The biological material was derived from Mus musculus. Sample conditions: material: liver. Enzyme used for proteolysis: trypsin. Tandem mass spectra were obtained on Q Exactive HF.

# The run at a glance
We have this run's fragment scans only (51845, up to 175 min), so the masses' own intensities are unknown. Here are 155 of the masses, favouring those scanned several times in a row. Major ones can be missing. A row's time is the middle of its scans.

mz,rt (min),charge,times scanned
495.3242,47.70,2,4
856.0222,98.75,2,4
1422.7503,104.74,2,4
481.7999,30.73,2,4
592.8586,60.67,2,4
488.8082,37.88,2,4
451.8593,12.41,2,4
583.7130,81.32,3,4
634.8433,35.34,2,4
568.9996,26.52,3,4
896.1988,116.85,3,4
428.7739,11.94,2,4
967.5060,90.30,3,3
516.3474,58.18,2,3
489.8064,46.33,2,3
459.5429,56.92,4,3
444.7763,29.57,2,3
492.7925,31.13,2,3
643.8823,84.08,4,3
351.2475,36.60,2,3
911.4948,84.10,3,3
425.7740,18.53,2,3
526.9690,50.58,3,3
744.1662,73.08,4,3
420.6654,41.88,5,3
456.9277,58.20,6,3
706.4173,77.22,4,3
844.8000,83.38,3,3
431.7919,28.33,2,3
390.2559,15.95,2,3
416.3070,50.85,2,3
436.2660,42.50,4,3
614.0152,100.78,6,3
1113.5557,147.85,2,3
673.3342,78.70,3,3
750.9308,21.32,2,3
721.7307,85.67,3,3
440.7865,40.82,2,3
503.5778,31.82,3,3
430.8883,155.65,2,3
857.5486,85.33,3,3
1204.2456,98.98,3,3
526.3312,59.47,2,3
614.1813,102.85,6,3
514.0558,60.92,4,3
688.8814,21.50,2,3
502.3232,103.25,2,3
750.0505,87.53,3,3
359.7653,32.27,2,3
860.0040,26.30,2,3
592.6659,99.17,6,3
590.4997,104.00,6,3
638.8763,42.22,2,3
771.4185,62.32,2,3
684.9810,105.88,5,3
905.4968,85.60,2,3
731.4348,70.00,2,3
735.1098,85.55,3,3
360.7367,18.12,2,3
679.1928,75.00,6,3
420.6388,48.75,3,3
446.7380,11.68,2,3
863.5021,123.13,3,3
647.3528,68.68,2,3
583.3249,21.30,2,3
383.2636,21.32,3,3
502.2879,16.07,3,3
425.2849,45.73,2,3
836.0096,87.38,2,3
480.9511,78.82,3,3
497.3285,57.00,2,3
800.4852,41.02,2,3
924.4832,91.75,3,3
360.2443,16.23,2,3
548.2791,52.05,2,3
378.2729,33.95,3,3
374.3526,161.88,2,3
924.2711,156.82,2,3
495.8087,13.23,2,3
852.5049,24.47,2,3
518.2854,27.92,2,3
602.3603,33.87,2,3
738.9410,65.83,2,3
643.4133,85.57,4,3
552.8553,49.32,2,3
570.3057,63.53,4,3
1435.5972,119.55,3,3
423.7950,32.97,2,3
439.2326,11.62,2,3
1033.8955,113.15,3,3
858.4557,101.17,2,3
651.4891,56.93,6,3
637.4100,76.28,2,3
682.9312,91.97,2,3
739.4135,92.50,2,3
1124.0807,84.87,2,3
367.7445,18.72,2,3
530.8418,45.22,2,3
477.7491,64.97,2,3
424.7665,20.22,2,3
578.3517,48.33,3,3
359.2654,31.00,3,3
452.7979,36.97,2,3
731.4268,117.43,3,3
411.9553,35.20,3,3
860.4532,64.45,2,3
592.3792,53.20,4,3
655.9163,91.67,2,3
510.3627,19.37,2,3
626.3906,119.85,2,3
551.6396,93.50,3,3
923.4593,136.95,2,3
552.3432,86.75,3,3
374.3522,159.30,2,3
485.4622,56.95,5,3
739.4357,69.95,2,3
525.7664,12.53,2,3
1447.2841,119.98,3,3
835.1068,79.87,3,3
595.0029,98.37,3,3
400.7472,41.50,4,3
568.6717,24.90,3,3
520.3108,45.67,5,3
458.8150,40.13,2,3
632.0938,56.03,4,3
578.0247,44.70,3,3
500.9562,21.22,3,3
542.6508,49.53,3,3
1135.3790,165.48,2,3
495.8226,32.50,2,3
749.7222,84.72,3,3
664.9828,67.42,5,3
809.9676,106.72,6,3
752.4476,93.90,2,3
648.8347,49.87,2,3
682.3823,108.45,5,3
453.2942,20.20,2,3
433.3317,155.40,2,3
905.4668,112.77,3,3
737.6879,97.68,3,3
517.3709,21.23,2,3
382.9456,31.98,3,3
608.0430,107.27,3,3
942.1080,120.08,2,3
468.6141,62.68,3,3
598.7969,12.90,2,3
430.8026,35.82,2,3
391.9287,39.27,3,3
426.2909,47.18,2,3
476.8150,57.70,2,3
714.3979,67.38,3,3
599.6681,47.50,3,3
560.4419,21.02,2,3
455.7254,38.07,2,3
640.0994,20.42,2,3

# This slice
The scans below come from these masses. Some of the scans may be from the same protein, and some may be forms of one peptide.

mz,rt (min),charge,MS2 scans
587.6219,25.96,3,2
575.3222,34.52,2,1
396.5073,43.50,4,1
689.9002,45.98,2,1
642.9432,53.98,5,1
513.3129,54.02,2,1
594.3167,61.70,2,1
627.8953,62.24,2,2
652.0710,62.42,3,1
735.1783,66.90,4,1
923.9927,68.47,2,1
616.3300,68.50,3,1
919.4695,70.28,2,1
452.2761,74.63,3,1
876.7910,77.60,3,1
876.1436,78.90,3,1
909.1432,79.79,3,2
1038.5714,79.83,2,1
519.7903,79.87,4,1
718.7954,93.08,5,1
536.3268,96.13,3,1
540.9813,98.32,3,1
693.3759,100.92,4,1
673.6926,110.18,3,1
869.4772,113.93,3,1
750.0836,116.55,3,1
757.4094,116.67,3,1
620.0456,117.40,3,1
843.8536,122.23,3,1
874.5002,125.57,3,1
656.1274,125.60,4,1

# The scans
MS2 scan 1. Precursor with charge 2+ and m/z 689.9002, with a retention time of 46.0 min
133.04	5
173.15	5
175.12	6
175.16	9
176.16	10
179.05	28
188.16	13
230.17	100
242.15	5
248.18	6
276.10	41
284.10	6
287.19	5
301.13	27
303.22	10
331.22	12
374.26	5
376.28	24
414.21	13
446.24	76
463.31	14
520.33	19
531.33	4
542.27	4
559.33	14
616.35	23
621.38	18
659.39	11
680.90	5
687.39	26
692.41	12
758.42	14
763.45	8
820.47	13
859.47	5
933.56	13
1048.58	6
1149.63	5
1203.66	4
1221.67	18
Top hit: (tmt)-TDLGAATGSK(tmt) (99%)
Protein: H/ACA ribonucleoprotein complex subunit 2 (Nhp2, Q9CRB2)
Identified fragments: 376.28 is y1, 463.31 is y2, 520.33 is y3, 621.38 is y4, 692.41 is y5, 763.45 is y6, 820.47 is y7, 933.56 is y8, 1048.58 is y9, 331.22 is b1, 446.24 is b2, 559.33 is b3, 616.35 is b4, 687.39 is b5, 758.42 is b6, 859.47 is b7, 303.22 is a1, 531.33 is a3, 659.39 is a5, 680.90 is precursor-H2O++, 242.15 is int(LGA), 230.17 is whole tag

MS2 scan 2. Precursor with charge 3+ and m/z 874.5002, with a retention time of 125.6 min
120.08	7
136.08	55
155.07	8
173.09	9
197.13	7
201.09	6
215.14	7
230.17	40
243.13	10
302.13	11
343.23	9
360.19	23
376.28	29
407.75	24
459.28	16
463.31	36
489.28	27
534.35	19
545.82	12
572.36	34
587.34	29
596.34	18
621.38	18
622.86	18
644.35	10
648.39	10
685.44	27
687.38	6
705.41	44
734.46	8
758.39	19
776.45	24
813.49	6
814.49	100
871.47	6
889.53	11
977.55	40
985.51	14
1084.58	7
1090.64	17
Top hit: (tmt)-SAAILEYLTAEVLELAGNASK(tmt) (99%)
Protein: Histone H2A.Z (H2az1, P0C0S6) (or a close relative)
Identified fragments: 376.28 is y1, 463.31 is y2, 534.35 is y3, 648.39 is y4, 705.41 is y5, 776.45 is y6, 889.53 is y7, 459.28 is b3, 572.36 is b4, 685.44 is b5, 814.49 is b6, 977.55 is b7, 1090.64 is b8, 173.09 is int(TA), 197.13 is int(LT-H2O), 201.09 is int(AE), 215.14 is int(LT), 243.13 is int(LE), 302.13 is int(TAE), 136.08 is Imm-Y, 230.17 is whole tag

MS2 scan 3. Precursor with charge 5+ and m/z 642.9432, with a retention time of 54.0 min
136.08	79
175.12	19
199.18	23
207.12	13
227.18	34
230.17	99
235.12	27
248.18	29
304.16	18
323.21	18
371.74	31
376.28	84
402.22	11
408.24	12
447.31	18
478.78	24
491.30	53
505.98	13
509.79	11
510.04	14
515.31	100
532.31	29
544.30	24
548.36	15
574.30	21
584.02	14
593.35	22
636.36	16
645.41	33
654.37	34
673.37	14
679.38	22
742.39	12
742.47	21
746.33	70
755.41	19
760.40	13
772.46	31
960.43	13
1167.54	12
Top hit: (tmt)-RPTC(cam)VIMVK(tmt)PHEEYQETYDK(tmt) (99%)
Protein: H/ACA ribonucleoprotein complex subunit 2 (Nhp2, Q9CRB2)
Identified fragments: 376.28 is y1, 491.30 is y2, 654.37 is y3, 755.41 is y4, 478.78 is b6++, 544.30 is b7++, 772.46 is b9++, 515.31 is b9+++, 593.35 is b11+++, 636.36 is b12+++, 679.38 is b13+++, 207.12 is int(PH-CO), 235.12 is int(PH), 136.08 is Imm-Y, 230.17 is whole tag

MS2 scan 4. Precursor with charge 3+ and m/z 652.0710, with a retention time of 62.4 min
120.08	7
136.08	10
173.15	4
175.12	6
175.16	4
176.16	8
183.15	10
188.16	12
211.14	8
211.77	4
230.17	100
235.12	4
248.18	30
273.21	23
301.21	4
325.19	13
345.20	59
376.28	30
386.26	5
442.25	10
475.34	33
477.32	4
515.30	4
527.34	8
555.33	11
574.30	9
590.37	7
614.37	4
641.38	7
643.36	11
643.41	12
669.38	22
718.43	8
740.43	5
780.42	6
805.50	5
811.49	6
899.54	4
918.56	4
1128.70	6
Top hit: (tmt)-DPLNPIK(tmt)QDVK(tmt) (99%)
Protein: Inorganic pyrophosphatase (Ppa1, Q9D819)
Identified fragments: 376.28 is y1, 475.34 is y2, 590.37 is y3, 718.43 is y4, 643.41 is y7++, 805.50 is y10++, 345.20 is b1, 442.25 is b2, 555.33 is b3, 669.38 is b4, 740.43 is b9++, 527.34 is a3, 641.38 is a4, 325.19 is int(PLN), 811.49 is int(PIK(tmt)QD), 230.17 is whole tag

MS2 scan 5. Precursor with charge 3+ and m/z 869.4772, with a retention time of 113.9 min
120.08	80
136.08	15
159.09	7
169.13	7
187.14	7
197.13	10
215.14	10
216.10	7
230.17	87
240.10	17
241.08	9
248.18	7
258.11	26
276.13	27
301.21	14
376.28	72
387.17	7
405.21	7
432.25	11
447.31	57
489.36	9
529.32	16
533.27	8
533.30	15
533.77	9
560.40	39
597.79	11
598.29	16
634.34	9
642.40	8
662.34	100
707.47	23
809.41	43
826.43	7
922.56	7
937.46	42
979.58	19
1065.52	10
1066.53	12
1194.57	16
Top hit: (tmt)-AM(ox)TEFQQELSTLGSQFLAK(tmt) selected as M+3 (75%)
Protein: Alpha-hemoglobin-stabilizing protein (Ahsp, Q9CY02), if the peptide is right
Identified fragments: 376.28 is y1, 447.31 is y2, 560.40 is y3, 707.47 is y4, 922.56 is y6, 979.58 is y7, 301.21 is b1, 120.08 is Imm-F, 230.17 is whole tag

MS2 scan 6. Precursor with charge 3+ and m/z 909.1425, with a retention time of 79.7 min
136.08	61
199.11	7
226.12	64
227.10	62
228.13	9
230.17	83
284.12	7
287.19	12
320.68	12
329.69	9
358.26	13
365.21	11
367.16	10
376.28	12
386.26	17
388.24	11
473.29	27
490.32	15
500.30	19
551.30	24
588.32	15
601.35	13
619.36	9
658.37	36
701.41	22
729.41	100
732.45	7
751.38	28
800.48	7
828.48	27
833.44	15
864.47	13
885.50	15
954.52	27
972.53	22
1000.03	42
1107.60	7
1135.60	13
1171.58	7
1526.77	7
Top hit: (tmt)-GVNTGAVGSYIYDK(tmt)DPEGTVQP (99%)
Protein: Cysteine-rich protein 2 (Crip2, Q9DCT8)
Identified fragments: 287.19 is b1, 386.26 is b2, 500.30 is b3, 601.35 is b4, 658.37 is b5, 729.41 is b6, 828.48 is b7, 885.50 is b8, 972.53 is b9, 1135.60 is b10, 1526.77 is b13, 1000.03 is b15++, 226.12 is y2-H2O, 227.10 is y2-NH3, 954.52 is b9-H2O, 358.26 is a2, 701.41 is a6, 800.48 is a7, 1107.60 is a10, 228.13 is int(VQ), 284.12 is int(PEG), 473.29 is int(DK(tmt)), 588.32 is int(DK(tmt)D), 751.38 is int(YDK(tmt)D), 136.08 is Imm-Y, 230.17 is whole tag

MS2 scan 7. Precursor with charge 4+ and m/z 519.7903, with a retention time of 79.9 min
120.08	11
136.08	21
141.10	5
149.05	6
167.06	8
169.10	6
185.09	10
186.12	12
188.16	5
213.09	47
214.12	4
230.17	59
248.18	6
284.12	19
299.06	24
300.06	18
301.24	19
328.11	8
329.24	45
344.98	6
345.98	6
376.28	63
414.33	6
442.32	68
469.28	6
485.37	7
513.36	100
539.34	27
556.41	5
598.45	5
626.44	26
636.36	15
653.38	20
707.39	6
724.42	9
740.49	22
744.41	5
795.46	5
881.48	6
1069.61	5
Top hit: (tmt)-VIAINVDDPDAANYK(tmt) (99%)
Protein: Inorganic pyrophosphatase (Ppa1, Q9D819)
Identified fragments: 376.28 is y1, 539.34 is y2, 653.38 is y3, 724.42 is y4, 795.46 is y5, 329.24 is b1, 442.32 is b2, 513.36 is b3, 626.44 is b4, 740.49 is b5, 1069.61 is b8, 636.36 is y3-NH3, 707.39 is y4-NH3, 301.24 is a1, 414.33 is a2, 485.37 is a3, 598.45 is a4, 185.09 is int(DP-CO), 186.12 is int(NV-CO), 213.09 is int(DP), 214.12 is int(NV), 284.12 is int(PDA), 328.11 is int(DDP), 136.08 is Imm-Y, 230.17 is whole tag

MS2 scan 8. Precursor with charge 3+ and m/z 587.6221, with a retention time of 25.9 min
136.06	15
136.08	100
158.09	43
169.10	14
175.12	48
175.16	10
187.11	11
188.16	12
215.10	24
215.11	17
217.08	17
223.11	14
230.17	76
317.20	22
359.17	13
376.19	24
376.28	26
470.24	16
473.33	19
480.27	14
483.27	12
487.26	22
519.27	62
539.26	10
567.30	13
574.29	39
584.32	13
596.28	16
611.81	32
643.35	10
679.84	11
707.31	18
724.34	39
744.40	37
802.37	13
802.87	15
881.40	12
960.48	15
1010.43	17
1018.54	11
Top hit: (tmt)-SYSR(me2)GGGDQGYGSGR (90%)
Protein: RNA-binding protein 3 (Rbm3, O89086)
Identified fragments: 175.12 is y1, 376.19 is y4, 539.26 is y5, 596.28 is y6, 724.34 is y7, 1010.43 is y11, 317.20 is b1, 480.27 is b2, 567.30 is b3, 519.27 is b8++, 611.81 is b10++, 158.09 is y1-NH3, 215.11 is y2-NH3, 359.17 is y4-NH3, 707.31 is y7-NH3, 574.29 is b9-H2O++, 136.08 is Imm-Y, 230.17 is whole tag

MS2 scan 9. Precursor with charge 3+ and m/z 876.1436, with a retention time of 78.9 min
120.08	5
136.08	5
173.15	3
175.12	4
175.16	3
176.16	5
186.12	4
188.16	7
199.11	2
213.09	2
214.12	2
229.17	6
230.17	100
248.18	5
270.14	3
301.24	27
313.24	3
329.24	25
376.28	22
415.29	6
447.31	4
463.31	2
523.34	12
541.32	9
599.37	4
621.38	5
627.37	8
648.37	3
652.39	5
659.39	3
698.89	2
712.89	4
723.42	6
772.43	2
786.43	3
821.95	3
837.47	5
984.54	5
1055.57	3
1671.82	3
Top hit: (tmt)-VPDGK(tmt)PENEFAFNAEFK(tmt) (99%)
Protein: Inorganic pyrophosphatase (Ppa1, Q9D819)
Identified fragments: 376.28 is y1, 523.34 is y2, 652.39 is y3, 723.42 is y4, 837.47 is y5, 984.54 is y6, 1055.57 is y7, 1671.82 is y12, 329.24 is b1, 541.32 is b3, 648.37 is b8++, 712.89 is b9++, 786.43 is b10++, 821.95 is b11++, 301.24 is a1, 213.09 is int(PD), 415.29 is int(GK(tmt)), 627.37 is int(PDGK(tmt)), 120.08 is Imm-F, 230.17 is whole tag

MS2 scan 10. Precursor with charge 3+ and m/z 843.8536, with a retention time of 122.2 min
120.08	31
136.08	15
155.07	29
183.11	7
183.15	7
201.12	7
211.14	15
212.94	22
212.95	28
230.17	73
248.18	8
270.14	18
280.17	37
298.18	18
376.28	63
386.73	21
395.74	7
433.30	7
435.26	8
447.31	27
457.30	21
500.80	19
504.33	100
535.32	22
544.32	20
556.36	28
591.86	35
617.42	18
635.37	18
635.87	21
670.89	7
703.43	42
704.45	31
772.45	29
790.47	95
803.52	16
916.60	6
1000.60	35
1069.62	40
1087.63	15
Top hit: (tmt)-NIVFSPLSISAALALVSLGAK(tmt) (95%)
Protein: Serine (or cysteine) peptidase inhibitor, clade A, member 3K (Serpina3k, A0A0R4J0I1) (or a close relative)
Identified fragments: 376.28 is y1, 447.31 is y2, 504.33 is y3, 617.42 is y4, 704.45 is y5, 803.52 is y6, 916.60 is y7, 457.30 is b2, 556.36 is b3, 703.43 is b4, 790.47 is b5, 1000.60 is b7, 1087.63 is b8, 772.45 is b5-H2O, 1069.62 is b8-H2O, 183.11 is int(LS-H2O), 183.15 is int(PL-CO), 201.12 is int(LS), 211.14 is int(PL), 280.17 is int(SPL-H2O), 298.18 is int(SPL), 120.08 is Imm-F, 230.17 is whole tag

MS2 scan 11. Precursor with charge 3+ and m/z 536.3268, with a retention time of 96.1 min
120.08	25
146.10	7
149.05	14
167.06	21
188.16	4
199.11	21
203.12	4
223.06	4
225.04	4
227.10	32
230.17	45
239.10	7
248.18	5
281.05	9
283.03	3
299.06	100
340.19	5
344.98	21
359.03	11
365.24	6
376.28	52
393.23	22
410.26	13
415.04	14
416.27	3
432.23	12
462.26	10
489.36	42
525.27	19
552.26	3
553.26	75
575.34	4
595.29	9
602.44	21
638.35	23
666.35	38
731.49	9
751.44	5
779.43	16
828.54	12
Top hit: (tmt)-YC(cam)LLPEILK(tmt) (99%)
Protein: Phytanoyl-CoA dioxygenase, peroxisomal (Phyh, O35386)
Identified fragments: 376.28 is y1, 489.36 is y2, 602.44 is y3, 731.49 is y4, 828.54 is y5, 393.23 is b1, 553.26 is b2, 666.35 is b3, 779.43 is b4, 365.24 is a1, 525.27 is a2, 638.35 is a3, 751.44 is a4, 199.11 is int(PE-CO), 227.10 is int(PE), 340.19 is int(LPE), 230.17 is whole tag

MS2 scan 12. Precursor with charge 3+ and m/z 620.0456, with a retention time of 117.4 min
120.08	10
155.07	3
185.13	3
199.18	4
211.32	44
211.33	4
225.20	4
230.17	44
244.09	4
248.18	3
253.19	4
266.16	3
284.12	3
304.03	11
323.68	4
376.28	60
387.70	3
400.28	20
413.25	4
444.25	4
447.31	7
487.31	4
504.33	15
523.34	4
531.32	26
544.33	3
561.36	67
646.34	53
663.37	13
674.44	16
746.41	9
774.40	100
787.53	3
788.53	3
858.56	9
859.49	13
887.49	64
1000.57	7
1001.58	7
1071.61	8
Top hit: (tmt)-GIMDQLIALLGQK(tmt) (99%)
Protein: Galactokinase (Galk1, Q9R0N0)
Identified fragments: 376.28 is y1, 504.33 is y2, 561.36 is y3, 674.44 is y4, 787.53 is y5, 858.56 is y6, 400.28 is b2, 531.32 is b3, 646.34 is b4, 774.40 is b5, 887.49 is b6, 1000.57 is b7, 1071.61 is b8, 487.31 is y2-NH3, 544.33 is y3-NH3, 746.41 is a5, 859.49 is a6, 185.13 is int(IA), 244.09 is int(DQ), 230.17 is whole tag, 1001.58 is b7 iso1

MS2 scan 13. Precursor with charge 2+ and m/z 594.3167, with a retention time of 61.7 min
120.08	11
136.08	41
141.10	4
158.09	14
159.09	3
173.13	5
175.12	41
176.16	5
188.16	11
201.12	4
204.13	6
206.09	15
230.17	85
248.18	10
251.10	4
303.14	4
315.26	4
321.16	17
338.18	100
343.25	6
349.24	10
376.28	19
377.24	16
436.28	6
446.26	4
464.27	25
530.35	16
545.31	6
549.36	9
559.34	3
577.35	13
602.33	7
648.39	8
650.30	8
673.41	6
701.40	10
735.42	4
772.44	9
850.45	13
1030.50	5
Top hit: (tmt)-FSIASDYR (99%)
Protein: Serine (or cysteine) peptidase inhibitor, clade A, member 3K (Serpina3k, A0A0R4J0I1)
Identified fragments: 175.12 is y1, 338.18 is y2, 377.24 is b1, 464.27 is b2, 577.35 is b3, 648.39 is b4, 735.42 is b5, 850.45 is b6, 158.09 is y1-NH3, 321.16 is y2-NH3, 446.26 is b2-H2O, 559.34 is b3-H2O, 349.24 is a1, 436.28 is a2, 549.36 is a3, 173.13 is int(SI-CO), 201.12 is int(SI), 120.08 is Imm-F, 136.08 is Imm-Y, 230.17 is whole tag

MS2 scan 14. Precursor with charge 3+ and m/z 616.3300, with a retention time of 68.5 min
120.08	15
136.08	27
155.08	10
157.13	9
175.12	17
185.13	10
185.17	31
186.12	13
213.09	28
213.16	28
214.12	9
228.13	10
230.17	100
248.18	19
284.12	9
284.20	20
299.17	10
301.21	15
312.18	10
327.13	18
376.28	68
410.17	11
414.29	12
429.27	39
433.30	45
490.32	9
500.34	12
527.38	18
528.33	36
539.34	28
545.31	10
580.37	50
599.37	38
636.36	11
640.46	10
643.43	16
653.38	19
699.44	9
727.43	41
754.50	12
Against scan 7, the neutral mass is about 229.16 Da lighter. Recurring here: that scan's y1, y2 and y3. Shifted by that mass: that scan's b2 to 213.16, b3 to 284.20.
Top hit: VIAINVDDPDAANYK(tmt) (85%)
Protein: Inorganic pyrophosphatase (Ppa1, Q9D819)
Identified fragments: 376.28 is y1, 539.34 is y2, 653.38 is y3, 213.16 is b2, 284.20 is b3, 636.36 is y3-NH3, 185.17 is a2, 284.12 is int(PDA), 299.17 is int(AIN), 136.08 is Imm-Y, 230.17 is whole tag

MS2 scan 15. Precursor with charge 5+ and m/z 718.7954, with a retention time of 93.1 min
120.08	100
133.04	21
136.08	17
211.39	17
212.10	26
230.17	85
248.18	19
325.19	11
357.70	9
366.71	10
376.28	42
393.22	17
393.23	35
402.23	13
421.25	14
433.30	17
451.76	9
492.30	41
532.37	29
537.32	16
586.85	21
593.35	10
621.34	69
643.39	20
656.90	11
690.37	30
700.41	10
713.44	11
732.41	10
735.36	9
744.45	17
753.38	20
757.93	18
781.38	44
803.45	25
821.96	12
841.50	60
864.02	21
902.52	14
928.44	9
Top hit: (tmt)-YVEC(cam)FTGPNIMALHGMLINK(tmt)PPDVGK(tmt) selected as M+1 (95%)
Protein: Phytanoyl-CoA dioxygenase, peroxisomal (Phyh, O35386)
Identified fragments: 376.28 is y1, 433.30 is y2, 532.37 is y3, 744.45 is y5, 841.50 is y6, 421.25 is y6++, 656.90 is y8++, 713.44 is y9++, 864.02 is y12++, 393.23 is b1, 492.30 is b2, 621.34 is b3, 781.38 is b4, 928.44 is b5, 593.35 is a3, 753.38 is a4, 212.10 is int(PN), 325.19 is int(PNI), 120.08 is Imm-F, 133.04 is Imm-C(cam), 136.08 is Imm-Y, 230.17 is whole tag

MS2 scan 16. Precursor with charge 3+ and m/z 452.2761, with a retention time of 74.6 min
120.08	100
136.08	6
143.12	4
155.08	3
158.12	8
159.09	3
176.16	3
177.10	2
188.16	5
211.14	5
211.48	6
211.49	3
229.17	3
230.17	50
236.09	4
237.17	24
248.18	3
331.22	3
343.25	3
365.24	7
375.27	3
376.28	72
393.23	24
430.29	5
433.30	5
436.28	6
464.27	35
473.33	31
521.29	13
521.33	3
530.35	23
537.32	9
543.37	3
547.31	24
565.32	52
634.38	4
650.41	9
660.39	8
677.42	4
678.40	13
Top hit: (tmt)-YATLFGPK(tmt) (99%)
Protein: Cysteine-rich protein 2 (Crip2, Q9DCT8)
Identified fragments: 376.28 is y1, 473.33 is y2, 237.17 is y2++, 530.35 is y3, 677.42 is y4, 393.23 is b1, 464.27 is b2, 565.32 is b3, 678.40 is b4, 547.31 is b3-H2O, 660.39 is b4-H2O, 365.24 is a1, 436.28 is a2, 537.32 is a3, 650.41 is a4, 155.08 is int(GP), 120.08 is Imm-F, 136.08 is Imm-Y, 230.17 is whole tag

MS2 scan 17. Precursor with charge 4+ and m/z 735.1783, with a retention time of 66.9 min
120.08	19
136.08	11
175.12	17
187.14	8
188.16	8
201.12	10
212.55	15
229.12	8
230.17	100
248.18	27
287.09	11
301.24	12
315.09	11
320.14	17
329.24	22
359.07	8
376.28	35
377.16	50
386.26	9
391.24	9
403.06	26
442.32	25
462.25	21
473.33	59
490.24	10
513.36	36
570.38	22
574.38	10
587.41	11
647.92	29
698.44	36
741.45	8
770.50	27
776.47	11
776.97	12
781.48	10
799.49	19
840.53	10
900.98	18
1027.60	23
Top hit: (tmt)-VLAGQTLDINMAGEPK(tmt)PNRPK(tmt) selected as M+1 (75%); else (tmt)-VLAGQTLDIN(deam)MAGEPK(tmt)PNRPK(tmt) (10%)
The 1 Da shift has two readings: isotope or deamidation.
Protein: RNA-binding protein Raly (Raly, Q64012)
Identified fragments for the first candidate: 376.28 is y1, 473.33 is y2, 840.53 is y5, 647.92 is y7++, 776.47 is y10++, 329.24 is b1, 442.32 is b2, 513.36 is b3, 570.38 is b4, 698.44 is b5, 799.49 is b6, 1027.60 is b8, 781.48 is b6-H2O, 301.24 is a1, 201.12 is int(LD-CO), 229.12 is int(LD), 230.17 is whole tag, 776.97 is y10++ iso1

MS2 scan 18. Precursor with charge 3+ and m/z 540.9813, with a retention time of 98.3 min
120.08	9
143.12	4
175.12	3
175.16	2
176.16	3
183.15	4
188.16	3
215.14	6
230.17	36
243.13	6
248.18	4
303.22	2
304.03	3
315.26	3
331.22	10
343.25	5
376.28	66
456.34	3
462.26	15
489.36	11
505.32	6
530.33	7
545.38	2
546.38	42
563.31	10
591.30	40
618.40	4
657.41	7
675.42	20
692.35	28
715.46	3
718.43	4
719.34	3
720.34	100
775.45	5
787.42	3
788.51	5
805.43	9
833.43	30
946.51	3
Top hit: (tmt)-TMEEILEGLK(tmt) (99%)
Protein: Serine (or cysteine) peptidase inhibitor, clade A, member 3K (Serpina3k, A0A0R4J0I1)
Identified fragments: 376.28 is y1, 489.36 is y2, 546.38 is y3, 675.42 is y4, 788.51 is y5, 331.22 is b1, 462.26 is b2, 591.30 is b3, 720.34 is b4, 833.43 is b5, 946.51 is b6, 657.41 is y4-H2O, 303.22 is a1, 563.31 is a3, 692.35 is a4, 805.43 is a5, 215.14 is int(EI-CO), 243.13 is int(EI), 230.17 is whole tag

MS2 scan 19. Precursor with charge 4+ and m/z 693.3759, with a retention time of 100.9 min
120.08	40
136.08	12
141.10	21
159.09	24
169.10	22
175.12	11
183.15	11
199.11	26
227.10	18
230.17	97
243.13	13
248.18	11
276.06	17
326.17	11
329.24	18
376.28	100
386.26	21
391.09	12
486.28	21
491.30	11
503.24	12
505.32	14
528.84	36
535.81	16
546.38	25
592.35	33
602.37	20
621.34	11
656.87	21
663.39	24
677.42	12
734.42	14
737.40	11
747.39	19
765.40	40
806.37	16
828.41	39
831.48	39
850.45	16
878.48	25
Top hit: (tmt)-FSIASDYRLEEDVLPEMGIK(tmt) (90%)
Protein: Serine (or cysteine) peptidase inhibitor, clade A, member 3K (Serpina3k, A0A0R4J0I1)
Identified fragments: 376.28 is y1, 546.38 is y3, 677.42 is y4, 850.45 is b6, 828.41 is b12++, 120.08 is Imm-F, 136.08 is Imm-Y, 230.17 is whole tag

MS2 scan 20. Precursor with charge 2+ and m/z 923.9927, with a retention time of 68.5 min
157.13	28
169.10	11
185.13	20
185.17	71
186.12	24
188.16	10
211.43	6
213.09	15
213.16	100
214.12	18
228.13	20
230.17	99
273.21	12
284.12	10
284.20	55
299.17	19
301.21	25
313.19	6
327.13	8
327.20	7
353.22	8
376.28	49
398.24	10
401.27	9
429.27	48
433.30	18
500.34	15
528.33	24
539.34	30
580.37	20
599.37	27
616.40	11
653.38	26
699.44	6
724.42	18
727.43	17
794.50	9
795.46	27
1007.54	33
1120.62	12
Same neutral mass as scan 14, in a different charge state and at about the same time. Shared peaks include scan 14's b2, b3, y1, y2 and y3.
Top hit: VIAINVDDPDAANYK(tmt) (99%)
Protein: Inorganic pyrophosphatase (Ppa1, Q9D819)
Identified fragments: 376.28 is y1, 539.34 is y2, 653.38 is y3, 724.42 is y4, 795.46 is y5, 1007.54 is y7, 213.16 is b2, 284.20 is b3, 185.17 is a2, 157.13 is int(IA-CO), 185.13 is int(IA), 186.12 is int(NV-CO), 213.09 is int(DP), 214.12 is int(NV), 228.13 is int(IN), 284.12 is int(PDA), 299.17 is int(AIN), 327.20 is int(INV), 398.24 is int(AINV), 230.17 is whole tag

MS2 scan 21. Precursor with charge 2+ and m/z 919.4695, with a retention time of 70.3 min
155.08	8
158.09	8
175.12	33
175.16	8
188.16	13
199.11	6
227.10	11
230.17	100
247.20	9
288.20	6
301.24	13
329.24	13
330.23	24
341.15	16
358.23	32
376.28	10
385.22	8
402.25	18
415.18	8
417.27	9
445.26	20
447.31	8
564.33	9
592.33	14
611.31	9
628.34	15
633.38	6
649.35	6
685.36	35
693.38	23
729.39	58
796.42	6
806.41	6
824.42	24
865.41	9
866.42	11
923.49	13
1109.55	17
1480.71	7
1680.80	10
Top hit: (tmt)-QSFTMVADTPENLR (99%)
Protein: LIM and SH3 domain protein 1 (Lasp1, Q61792)
Identified fragments: 175.12 is y1, 288.20 is y2, 402.25 is y3, 628.34 is y5, 729.39 is y6, 1480.71 is y13, 358.23 is b1, 445.26 is b2, 592.33 is b3, 693.38 is b4, 824.42 is b5, 923.49 is b6, 1109.55 is b8, 158.09 is y1-NH3, 385.22 is y3-NH3, 611.31 is y5-NH3, 806.41 is b5-H2O, 330.23 is a1, 417.27 is a2, 564.33 is a3, 796.42 is a5, 199.11 is int(TP), 227.10 is int(PE), 341.15 is int(PEN), 230.17 is whole tag

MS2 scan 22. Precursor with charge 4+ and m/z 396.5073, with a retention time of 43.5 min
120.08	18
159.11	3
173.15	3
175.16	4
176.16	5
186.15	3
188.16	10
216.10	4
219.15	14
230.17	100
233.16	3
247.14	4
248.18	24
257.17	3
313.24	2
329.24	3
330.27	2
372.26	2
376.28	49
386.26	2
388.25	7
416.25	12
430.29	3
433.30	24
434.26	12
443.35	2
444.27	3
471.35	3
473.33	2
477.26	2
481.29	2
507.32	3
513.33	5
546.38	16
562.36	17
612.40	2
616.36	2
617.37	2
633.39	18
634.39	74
Top hit: K(tmt)LSVSQVVHK(tmt) (40%); else (tmt)-KLSVSQVVHK(tmt) (5%)
Too few site-determining ions to place the modification firmly.
Protein: Serine (or cysteine) peptidase inhibitor, clade A, member 3K (Serpina3k, A0A0R4J0I1), if the peptide is right
Identified fragments for the first candidate: 376.28 is y1, 513.33 is y2, 257.17 is y2++, 612.40 is y3, 471.35 is b2, 330.27 is a1, 443.35 is a2, 230.17 is whole tag

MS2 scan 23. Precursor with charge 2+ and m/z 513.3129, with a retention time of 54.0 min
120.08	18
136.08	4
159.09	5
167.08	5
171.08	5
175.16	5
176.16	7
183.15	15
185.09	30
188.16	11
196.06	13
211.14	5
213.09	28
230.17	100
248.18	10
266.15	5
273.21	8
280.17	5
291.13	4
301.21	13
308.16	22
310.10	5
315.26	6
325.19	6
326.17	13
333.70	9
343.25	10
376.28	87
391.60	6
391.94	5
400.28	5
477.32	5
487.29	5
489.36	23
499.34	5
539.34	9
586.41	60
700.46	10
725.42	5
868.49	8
Top hit: DPLNPIK(tmt) (98%)
Protein: Inorganic pyrophosphatase (Ppa1, Q9D819)
Identified fragments: 376.28 is y1, 489.36 is y2, 586.41 is y3, 700.46 is y4, 213.09 is b2, 326.17 is b3, 308.16 is b3-H2O, 185.09 is a2, 183.15 is int(PL-CO), 211.14 is int(PL), 325.19 is int(PLN), 230.17 is whole tag

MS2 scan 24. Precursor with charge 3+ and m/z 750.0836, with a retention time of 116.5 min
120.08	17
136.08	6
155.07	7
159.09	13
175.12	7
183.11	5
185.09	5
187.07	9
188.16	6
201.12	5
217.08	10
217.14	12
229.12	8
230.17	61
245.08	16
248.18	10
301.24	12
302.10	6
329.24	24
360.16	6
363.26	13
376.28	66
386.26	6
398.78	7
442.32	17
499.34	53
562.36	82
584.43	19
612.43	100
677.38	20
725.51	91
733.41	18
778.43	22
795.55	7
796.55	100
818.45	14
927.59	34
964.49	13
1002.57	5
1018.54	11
Top hit: (tmt)-VLGILAMIDEGETDWK(tmt) (99%)
Protein: Inorganic pyrophosphatase (Ppa1, Q9D819)
Identified fragments: 376.28 is y1, 562.36 is y2, 677.38 is y3, 778.43 is y4, 964.49 is y6, 329.24 is b1, 442.32 is b2, 499.34 is b3, 612.43 is b4, 725.51 is b5, 796.55 is b6, 927.59 is b7, 301.24 is a1, 584.43 is a4, 187.07 is int(EG), 201.12 is int(ID-CO), 217.08 is int(TD), 229.12 is int(ID), 245.08 is int(DE), 302.10 is int(DEG), 360.16 is int(MID), 159.09 is Imm-W, 230.17 is whole tag

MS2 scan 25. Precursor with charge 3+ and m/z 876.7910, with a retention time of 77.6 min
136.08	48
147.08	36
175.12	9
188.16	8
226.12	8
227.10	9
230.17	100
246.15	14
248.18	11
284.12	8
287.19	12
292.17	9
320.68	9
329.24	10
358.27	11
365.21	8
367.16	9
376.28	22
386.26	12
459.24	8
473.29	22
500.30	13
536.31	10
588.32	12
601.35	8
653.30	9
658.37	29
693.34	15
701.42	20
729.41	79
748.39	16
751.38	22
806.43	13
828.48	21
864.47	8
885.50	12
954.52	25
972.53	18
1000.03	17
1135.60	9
Compared with scan 6, the neutral mass is about 97.05 Da lighter. Shared peaks include that scan's b4, b5, b6, b7, b8, b9, b10 and b15++.
Top hit: (tmt)-GVNTGAVGSYIYDK(tmt)DPEGTVQ (99%)
Protein: Cysteine-rich protein 2 (Crip2, Q9DCT8)
Identified fragments: 147.08 is y1, 246.15 is y2, 287.19 is b1, 386.26 is b2, 500.30 is b3, 601.35 is b4, 658.37 is b5, 729.41 is b6, 828.48 is b7, 885.50 is b8, 972.53 is b9, 1135.60 is b10, 1000.03 is b15++, 954.52 is b9-H2O, 358.27 is a2, 701.42 is a6, 227.10 is int(PE), 284.12 is int(PEG), 473.29 is int(DK(tmt)), 588.32 is int(DK(tmt)D), 751.38 is int(YDK(tmt)D), 136.08 is Imm-Y, 230.17 is whole tag

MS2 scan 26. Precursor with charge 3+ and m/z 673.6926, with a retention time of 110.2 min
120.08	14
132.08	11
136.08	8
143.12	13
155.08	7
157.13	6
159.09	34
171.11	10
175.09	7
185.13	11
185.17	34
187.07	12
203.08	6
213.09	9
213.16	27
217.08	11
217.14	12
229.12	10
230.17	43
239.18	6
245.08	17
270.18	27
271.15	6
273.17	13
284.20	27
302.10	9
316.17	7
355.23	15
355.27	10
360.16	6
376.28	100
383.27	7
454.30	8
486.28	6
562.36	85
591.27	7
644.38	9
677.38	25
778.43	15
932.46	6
Relative to scan 24, this peptide measures about 229.17 Da lighter. Shared peaks include that scan's y1, y2, y3 and y4. Moved by the same mass: that scan's b4 to 383.27.
Top hit: VLGILAMIDEGETDWK(tmt) (90%)
Protein: Inorganic pyrophosphatase (Ppa1, Q9D819)
Identified fragments: 376.28 is y1, 562.36 is y2, 677.38 is y3, 778.43 is y4, 213.16 is b2, 270.18 is b3, 383.27 is b4, 273.17 is y2-NH3++, 185.17 is a2, 355.27 is a4, 143.12 is int(LG-CO), 157.13 is int(LA-CO), 171.11 is int(LG), 175.09 is int(AM-CO), 185.13 is int(LA), 187.07 is int(EG), 203.08 is int(AM), 217.08 is int(TD), 229.12 is int(ID), 245.08 is int(DE), 284.20 is int(LGI), 302.10 is int(DEG), 316.17 is int(LAM), 355.23 is int(GILA), 360.16 is int(MID), 159.09 is Imm-W, 230.17 is whole tag

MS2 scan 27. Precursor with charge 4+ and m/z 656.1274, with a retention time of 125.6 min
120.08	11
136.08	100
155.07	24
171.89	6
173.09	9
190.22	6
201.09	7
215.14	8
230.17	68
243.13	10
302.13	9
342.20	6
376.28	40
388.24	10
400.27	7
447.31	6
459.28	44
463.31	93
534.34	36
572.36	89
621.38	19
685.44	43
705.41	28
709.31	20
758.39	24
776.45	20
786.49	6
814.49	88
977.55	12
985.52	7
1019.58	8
The same neutral mass as scan 2, in a different charge state and at about the same time. Recurring here: that scan's b5, b6, b7, y1, y2, y3, y5 and y6.
Top hit: (tmt)-SAAILEYLTAEVLELAGNASK(tmt) (99%)
Protein: Histone H2A.Z (H2az1, P0C0S6) (or a close relative)
Identified fragments: 376.28 is y1, 463.31 is y2, 534.34 is y3, 705.41 is y5, 776.45 is y6, 388.24 is b2, 459.28 is b3, 572.36 is b4, 685.44 is b5, 814.49 is b6, 977.55 is b7, 786.49 is a6, 173.09 is int(TA), 201.09 is int(AE), 215.14 is int(LT), 243.13 is int(LE), 302.13 is int(TAE), 342.20 is int(EVL), 136.08 is Imm-Y, 230.17 is whole tag

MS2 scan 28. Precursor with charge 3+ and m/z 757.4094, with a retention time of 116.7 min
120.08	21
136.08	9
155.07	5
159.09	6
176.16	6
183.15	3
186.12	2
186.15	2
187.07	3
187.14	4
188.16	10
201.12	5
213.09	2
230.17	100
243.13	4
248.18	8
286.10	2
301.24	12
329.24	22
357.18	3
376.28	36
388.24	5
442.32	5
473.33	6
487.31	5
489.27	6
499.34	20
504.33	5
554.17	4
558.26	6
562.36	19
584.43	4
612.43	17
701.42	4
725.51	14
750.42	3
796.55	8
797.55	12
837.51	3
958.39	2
Against scan 24, this peptide measures about 21.98 Da heavier. The peaks in common include that scan's b1, b2, b3, b4, b5, b6, y1 and y2.
Top hit: (tmt)-VLGILAMIDEGETDWK(tmt) + a sodium ion in place of a proton (+21.982 Da) (site open) (90%)
Protein: Inorganic pyrophosphatase (Ppa1, Q9D819)
Identified fragments: 376.28 is y1, 562.36 is y2, 558.26 is y7++, 329.24 is b1, 442.32 is b2, 499.34 is b3, 612.43 is b4, 725.51 is b5, 796.55 is b6, 301.24 is a1, 584.43 is a4, 159.09 is Imm-W, 230.17 is whole tag

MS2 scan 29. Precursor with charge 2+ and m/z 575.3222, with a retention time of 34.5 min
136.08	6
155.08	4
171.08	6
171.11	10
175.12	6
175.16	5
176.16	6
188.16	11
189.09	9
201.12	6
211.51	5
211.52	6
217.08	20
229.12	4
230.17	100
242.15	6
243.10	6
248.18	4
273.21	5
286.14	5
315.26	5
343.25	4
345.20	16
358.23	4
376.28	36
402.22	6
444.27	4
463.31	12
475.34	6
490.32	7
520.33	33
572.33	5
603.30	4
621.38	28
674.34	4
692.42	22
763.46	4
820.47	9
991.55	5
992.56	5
Against scan 1, this peptide measures about 229.16 Da lighter. The peaks in common include scan 1's y1, y2, y3, y4, y5, y6 and y7. Shifted by that mass: scan 1's b2 to 217.08.
Top hit: TDLGAATGSK(tmt) (99%)
Protein: H/ACA ribonucleoprotein complex subunit 2 (Nhp2, Q9CRB2)
Identified fragments: 376.28 is y1, 463.31 is y2, 520.33 is y3, 621.38 is y4, 692.42 is y5, 763.46 is y6, 820.47 is y7, 217.08 is b2, 189.09 is a2, 242.15 is int(LGA), 286.14 is int(DLG), 230.17 is whole tag

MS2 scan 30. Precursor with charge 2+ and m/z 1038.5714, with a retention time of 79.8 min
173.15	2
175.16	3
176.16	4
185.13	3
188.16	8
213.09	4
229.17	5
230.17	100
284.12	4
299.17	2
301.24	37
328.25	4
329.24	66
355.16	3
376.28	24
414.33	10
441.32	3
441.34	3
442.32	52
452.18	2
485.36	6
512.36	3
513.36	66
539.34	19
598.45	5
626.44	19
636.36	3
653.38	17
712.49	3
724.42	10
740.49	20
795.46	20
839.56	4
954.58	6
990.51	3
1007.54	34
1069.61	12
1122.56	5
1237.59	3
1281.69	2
Same neutral mass as scan 7, at another charge and at about the same time. The peaks in common include scan 7's b4, b5, b8, y1, y2, y3, y4 and y5.
Top hit: (tmt)-VIAINVDDPDAANYK(tmt) (99%)
Protein: Inorganic pyrophosphatase (Ppa1, Q9D819)
Identified fragments: 376.28 is y1, 539.34 is y2, 653.38 is y3, 724.42 is y4, 795.46 is y5, 1007.54 is y7, 1122.56 is y8, 1237.59 is y9, 329.24 is b1, 442.32 is b2, 513.36 is b3, 626.44 is b4, 740.49 is b5, 839.56 is b6, 954.58 is b7, 1069.61 is b8, 1281.69 is b10, 636.36 is y3-NH3, 990.51 is y7-NH3, 301.24 is a1, 414.33 is a2, 485.36 is a3, 598.45 is a4, 712.49 is a5, 185.13 is int(IA), 213.09 is int(DP), 284.12 is int(PDA), 299.17 is int(AIN), 355.16 is int(PDAA), 230.17 is whole tag

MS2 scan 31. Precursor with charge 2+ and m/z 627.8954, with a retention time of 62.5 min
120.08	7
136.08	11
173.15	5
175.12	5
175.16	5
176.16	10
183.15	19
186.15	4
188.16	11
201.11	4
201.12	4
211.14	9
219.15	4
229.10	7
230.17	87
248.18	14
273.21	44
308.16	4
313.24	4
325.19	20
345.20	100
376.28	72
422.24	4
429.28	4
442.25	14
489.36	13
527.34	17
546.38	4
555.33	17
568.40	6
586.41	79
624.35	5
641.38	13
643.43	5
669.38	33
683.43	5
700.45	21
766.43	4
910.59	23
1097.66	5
Relative to scan 23, this peptide measures about 229.16 Da heavier. Recurring here: scan 23's y1, y2, y3 and y4. Moved by the same mass: that scan's b2 to 442.25, b3 to 555.33.
Top hit: (tmt)-DPLNPIK(tmt) (99%)
Protein: Inorganic pyrophosphatase (Ppa1, Q9D819)
Identified fragments: 376.28 is y1, 489.36 is y2, 586.41 is y3, 700.45 is y4, 910.59 is y6, 345.20 is b1, 442.25 is b2, 555.33 is b3, 669.38 is b4, 766.43 is b5, 568.40 is y3-H2O, 683.43 is y4-NH3, 527.34 is a3, 641.38 is a4, 183.15 is int(PL-CO), 211.14 is int(PL), 325.19 is int(PLN), 422.24 is int(PLNP), 230.17 is whole tag

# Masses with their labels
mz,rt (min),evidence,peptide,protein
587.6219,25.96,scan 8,(tmt)-SYSR(me2)GGGDQGYGSGR,Rbm3
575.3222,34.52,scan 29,TDLGAATGSK(tmt),Nhp2
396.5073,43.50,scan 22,K(tmt)LSVSQVVHK(tmt) (only a guess),"Serpina3k, if the peptide is right"
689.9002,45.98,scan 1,(tmt)-TDLGAATGSK(tmt),Nhp2
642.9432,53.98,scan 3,(tmt)-RPTC(cam)VIMVK(tmt)PHEEYQETYDK(tmt),Nhp2
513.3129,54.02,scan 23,DPLNPIK(tmt),Ppa1
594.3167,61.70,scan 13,(tmt)-FSIASDYR,Serpina3k
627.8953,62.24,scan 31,(tmt)-DPLNPIK(tmt),Ppa1
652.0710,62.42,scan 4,(tmt)-DPLNPIK(tmt)QDVK(tmt),Ppa1
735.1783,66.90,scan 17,(tmt)-VLAGQTLDINMAGEPK(tmt)PNRPK(tmt) selected as M+1 (uncertain),Raly
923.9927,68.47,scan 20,VIAINVDDPDAANYK(tmt),Ppa1
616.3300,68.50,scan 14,VIAINVDDPDAANYK(tmt),Ppa1
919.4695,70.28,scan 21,(tmt)-QSFTMVADTPENLR,Lasp1
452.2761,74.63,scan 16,(tmt)-YATLFGPK(tmt),Crip2
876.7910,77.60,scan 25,(tmt)-GVNTGAVGSYIYDK(tmt)DPEGTVQ,Crip2
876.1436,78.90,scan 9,(tmt)-VPDGK(tmt)PENEFAFNAEFK(tmt),Ppa1
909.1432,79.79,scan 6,(tmt)-GVNTGAVGSYIYDK(tmt)DPEGTVQP,Crip2
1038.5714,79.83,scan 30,(tmt)-VIAINVDDPDAANYK(tmt),Ppa1
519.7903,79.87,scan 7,(tmt)-VIAINVDDPDAANYK(tmt),Ppa1
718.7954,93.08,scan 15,(tmt)-YVEC(cam)FTGPNIMALHGMLINK(tmt)PPDVGK(tmt) selected as M+1,Phyh
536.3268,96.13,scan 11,(tmt)-YC(cam)LLPEILK(tmt),Phyh
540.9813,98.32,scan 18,(tmt)-TMEEILEGLK(tmt),Serpina3k
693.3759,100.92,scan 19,(tmt)-FSIASDYRLEEDVLPEMGIK(tmt),Serpina3k
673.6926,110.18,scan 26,VLGILAMIDEGETDWK(tmt),Ppa1
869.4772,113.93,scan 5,(tmt)-AM(ox)TEFQQELSTLGSQFLAK(tmt) selected as M+3 (uncertain),"Ahsp, if the peptide is right"
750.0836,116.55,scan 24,(tmt)-VLGILAMIDEGETDWK(tmt),Ppa1
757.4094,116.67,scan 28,(tmt)-VLGILAMIDEGETDWK(tmt) + a sodium ion in place of a proton (+21.982 Da) (site open),Ppa1
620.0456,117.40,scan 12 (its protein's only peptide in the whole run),(tmt)-GIMDQLIALLGQK(tmt),Galk1 (rests on one peptide)
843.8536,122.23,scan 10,(tmt)-NIVFSPLSISAALALVSLGAK(tmt),Serpina3k (or a close relative)
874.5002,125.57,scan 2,(tmt)-SAAILEYLTAEVLELAGNASK(tmt),H2az1 (or a close relative)
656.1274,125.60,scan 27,(tmt)-SAAILEYLTAEVLELAGNASK(tmt),H2az1 (or a close relative)

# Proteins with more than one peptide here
- Scans 1, 3 and 29: 2 peptides of H/ACA ribonucleoprotein complex subunit 2 (Nhp2, Q9CRB2). These scans cover residues 112-141 of its 153 residues.
- Scans 4, 7, 9, 14, 20, 23, 24, 26, 28, 30 and 31: 5 peptides of Inorganic pyrophosphatase (Ppa1, Q9D819). These scans cover residues 64-74, 140-170 and 195-211 of its 289 residues.
- Scans 6, 16 and 25: 3 peptides of Cysteine-rich protein 2 (Crip2, Q9DCT8). These scans cover residues 58-65 and 187-208 of its 208 residues.
- Scans 10, 13, 18 and 19: 4 peptides of Serine (or cysteine) peptidase inhibitor, clade A, member 3K (Serpina3k, A0A0R4J0I1). These scans cover residues 71-91, 94-103 and 315-334 of its 418 residues. 1 of the peptides could also come from a close relative. Scan 22 may belong here too.
- Scans 11 and 15: 2 peptides of Phytanoyl-CoA dioxygenase, peroxisomal (Phyh, O35386). These scans cover residues 133-167 of its 338 residues.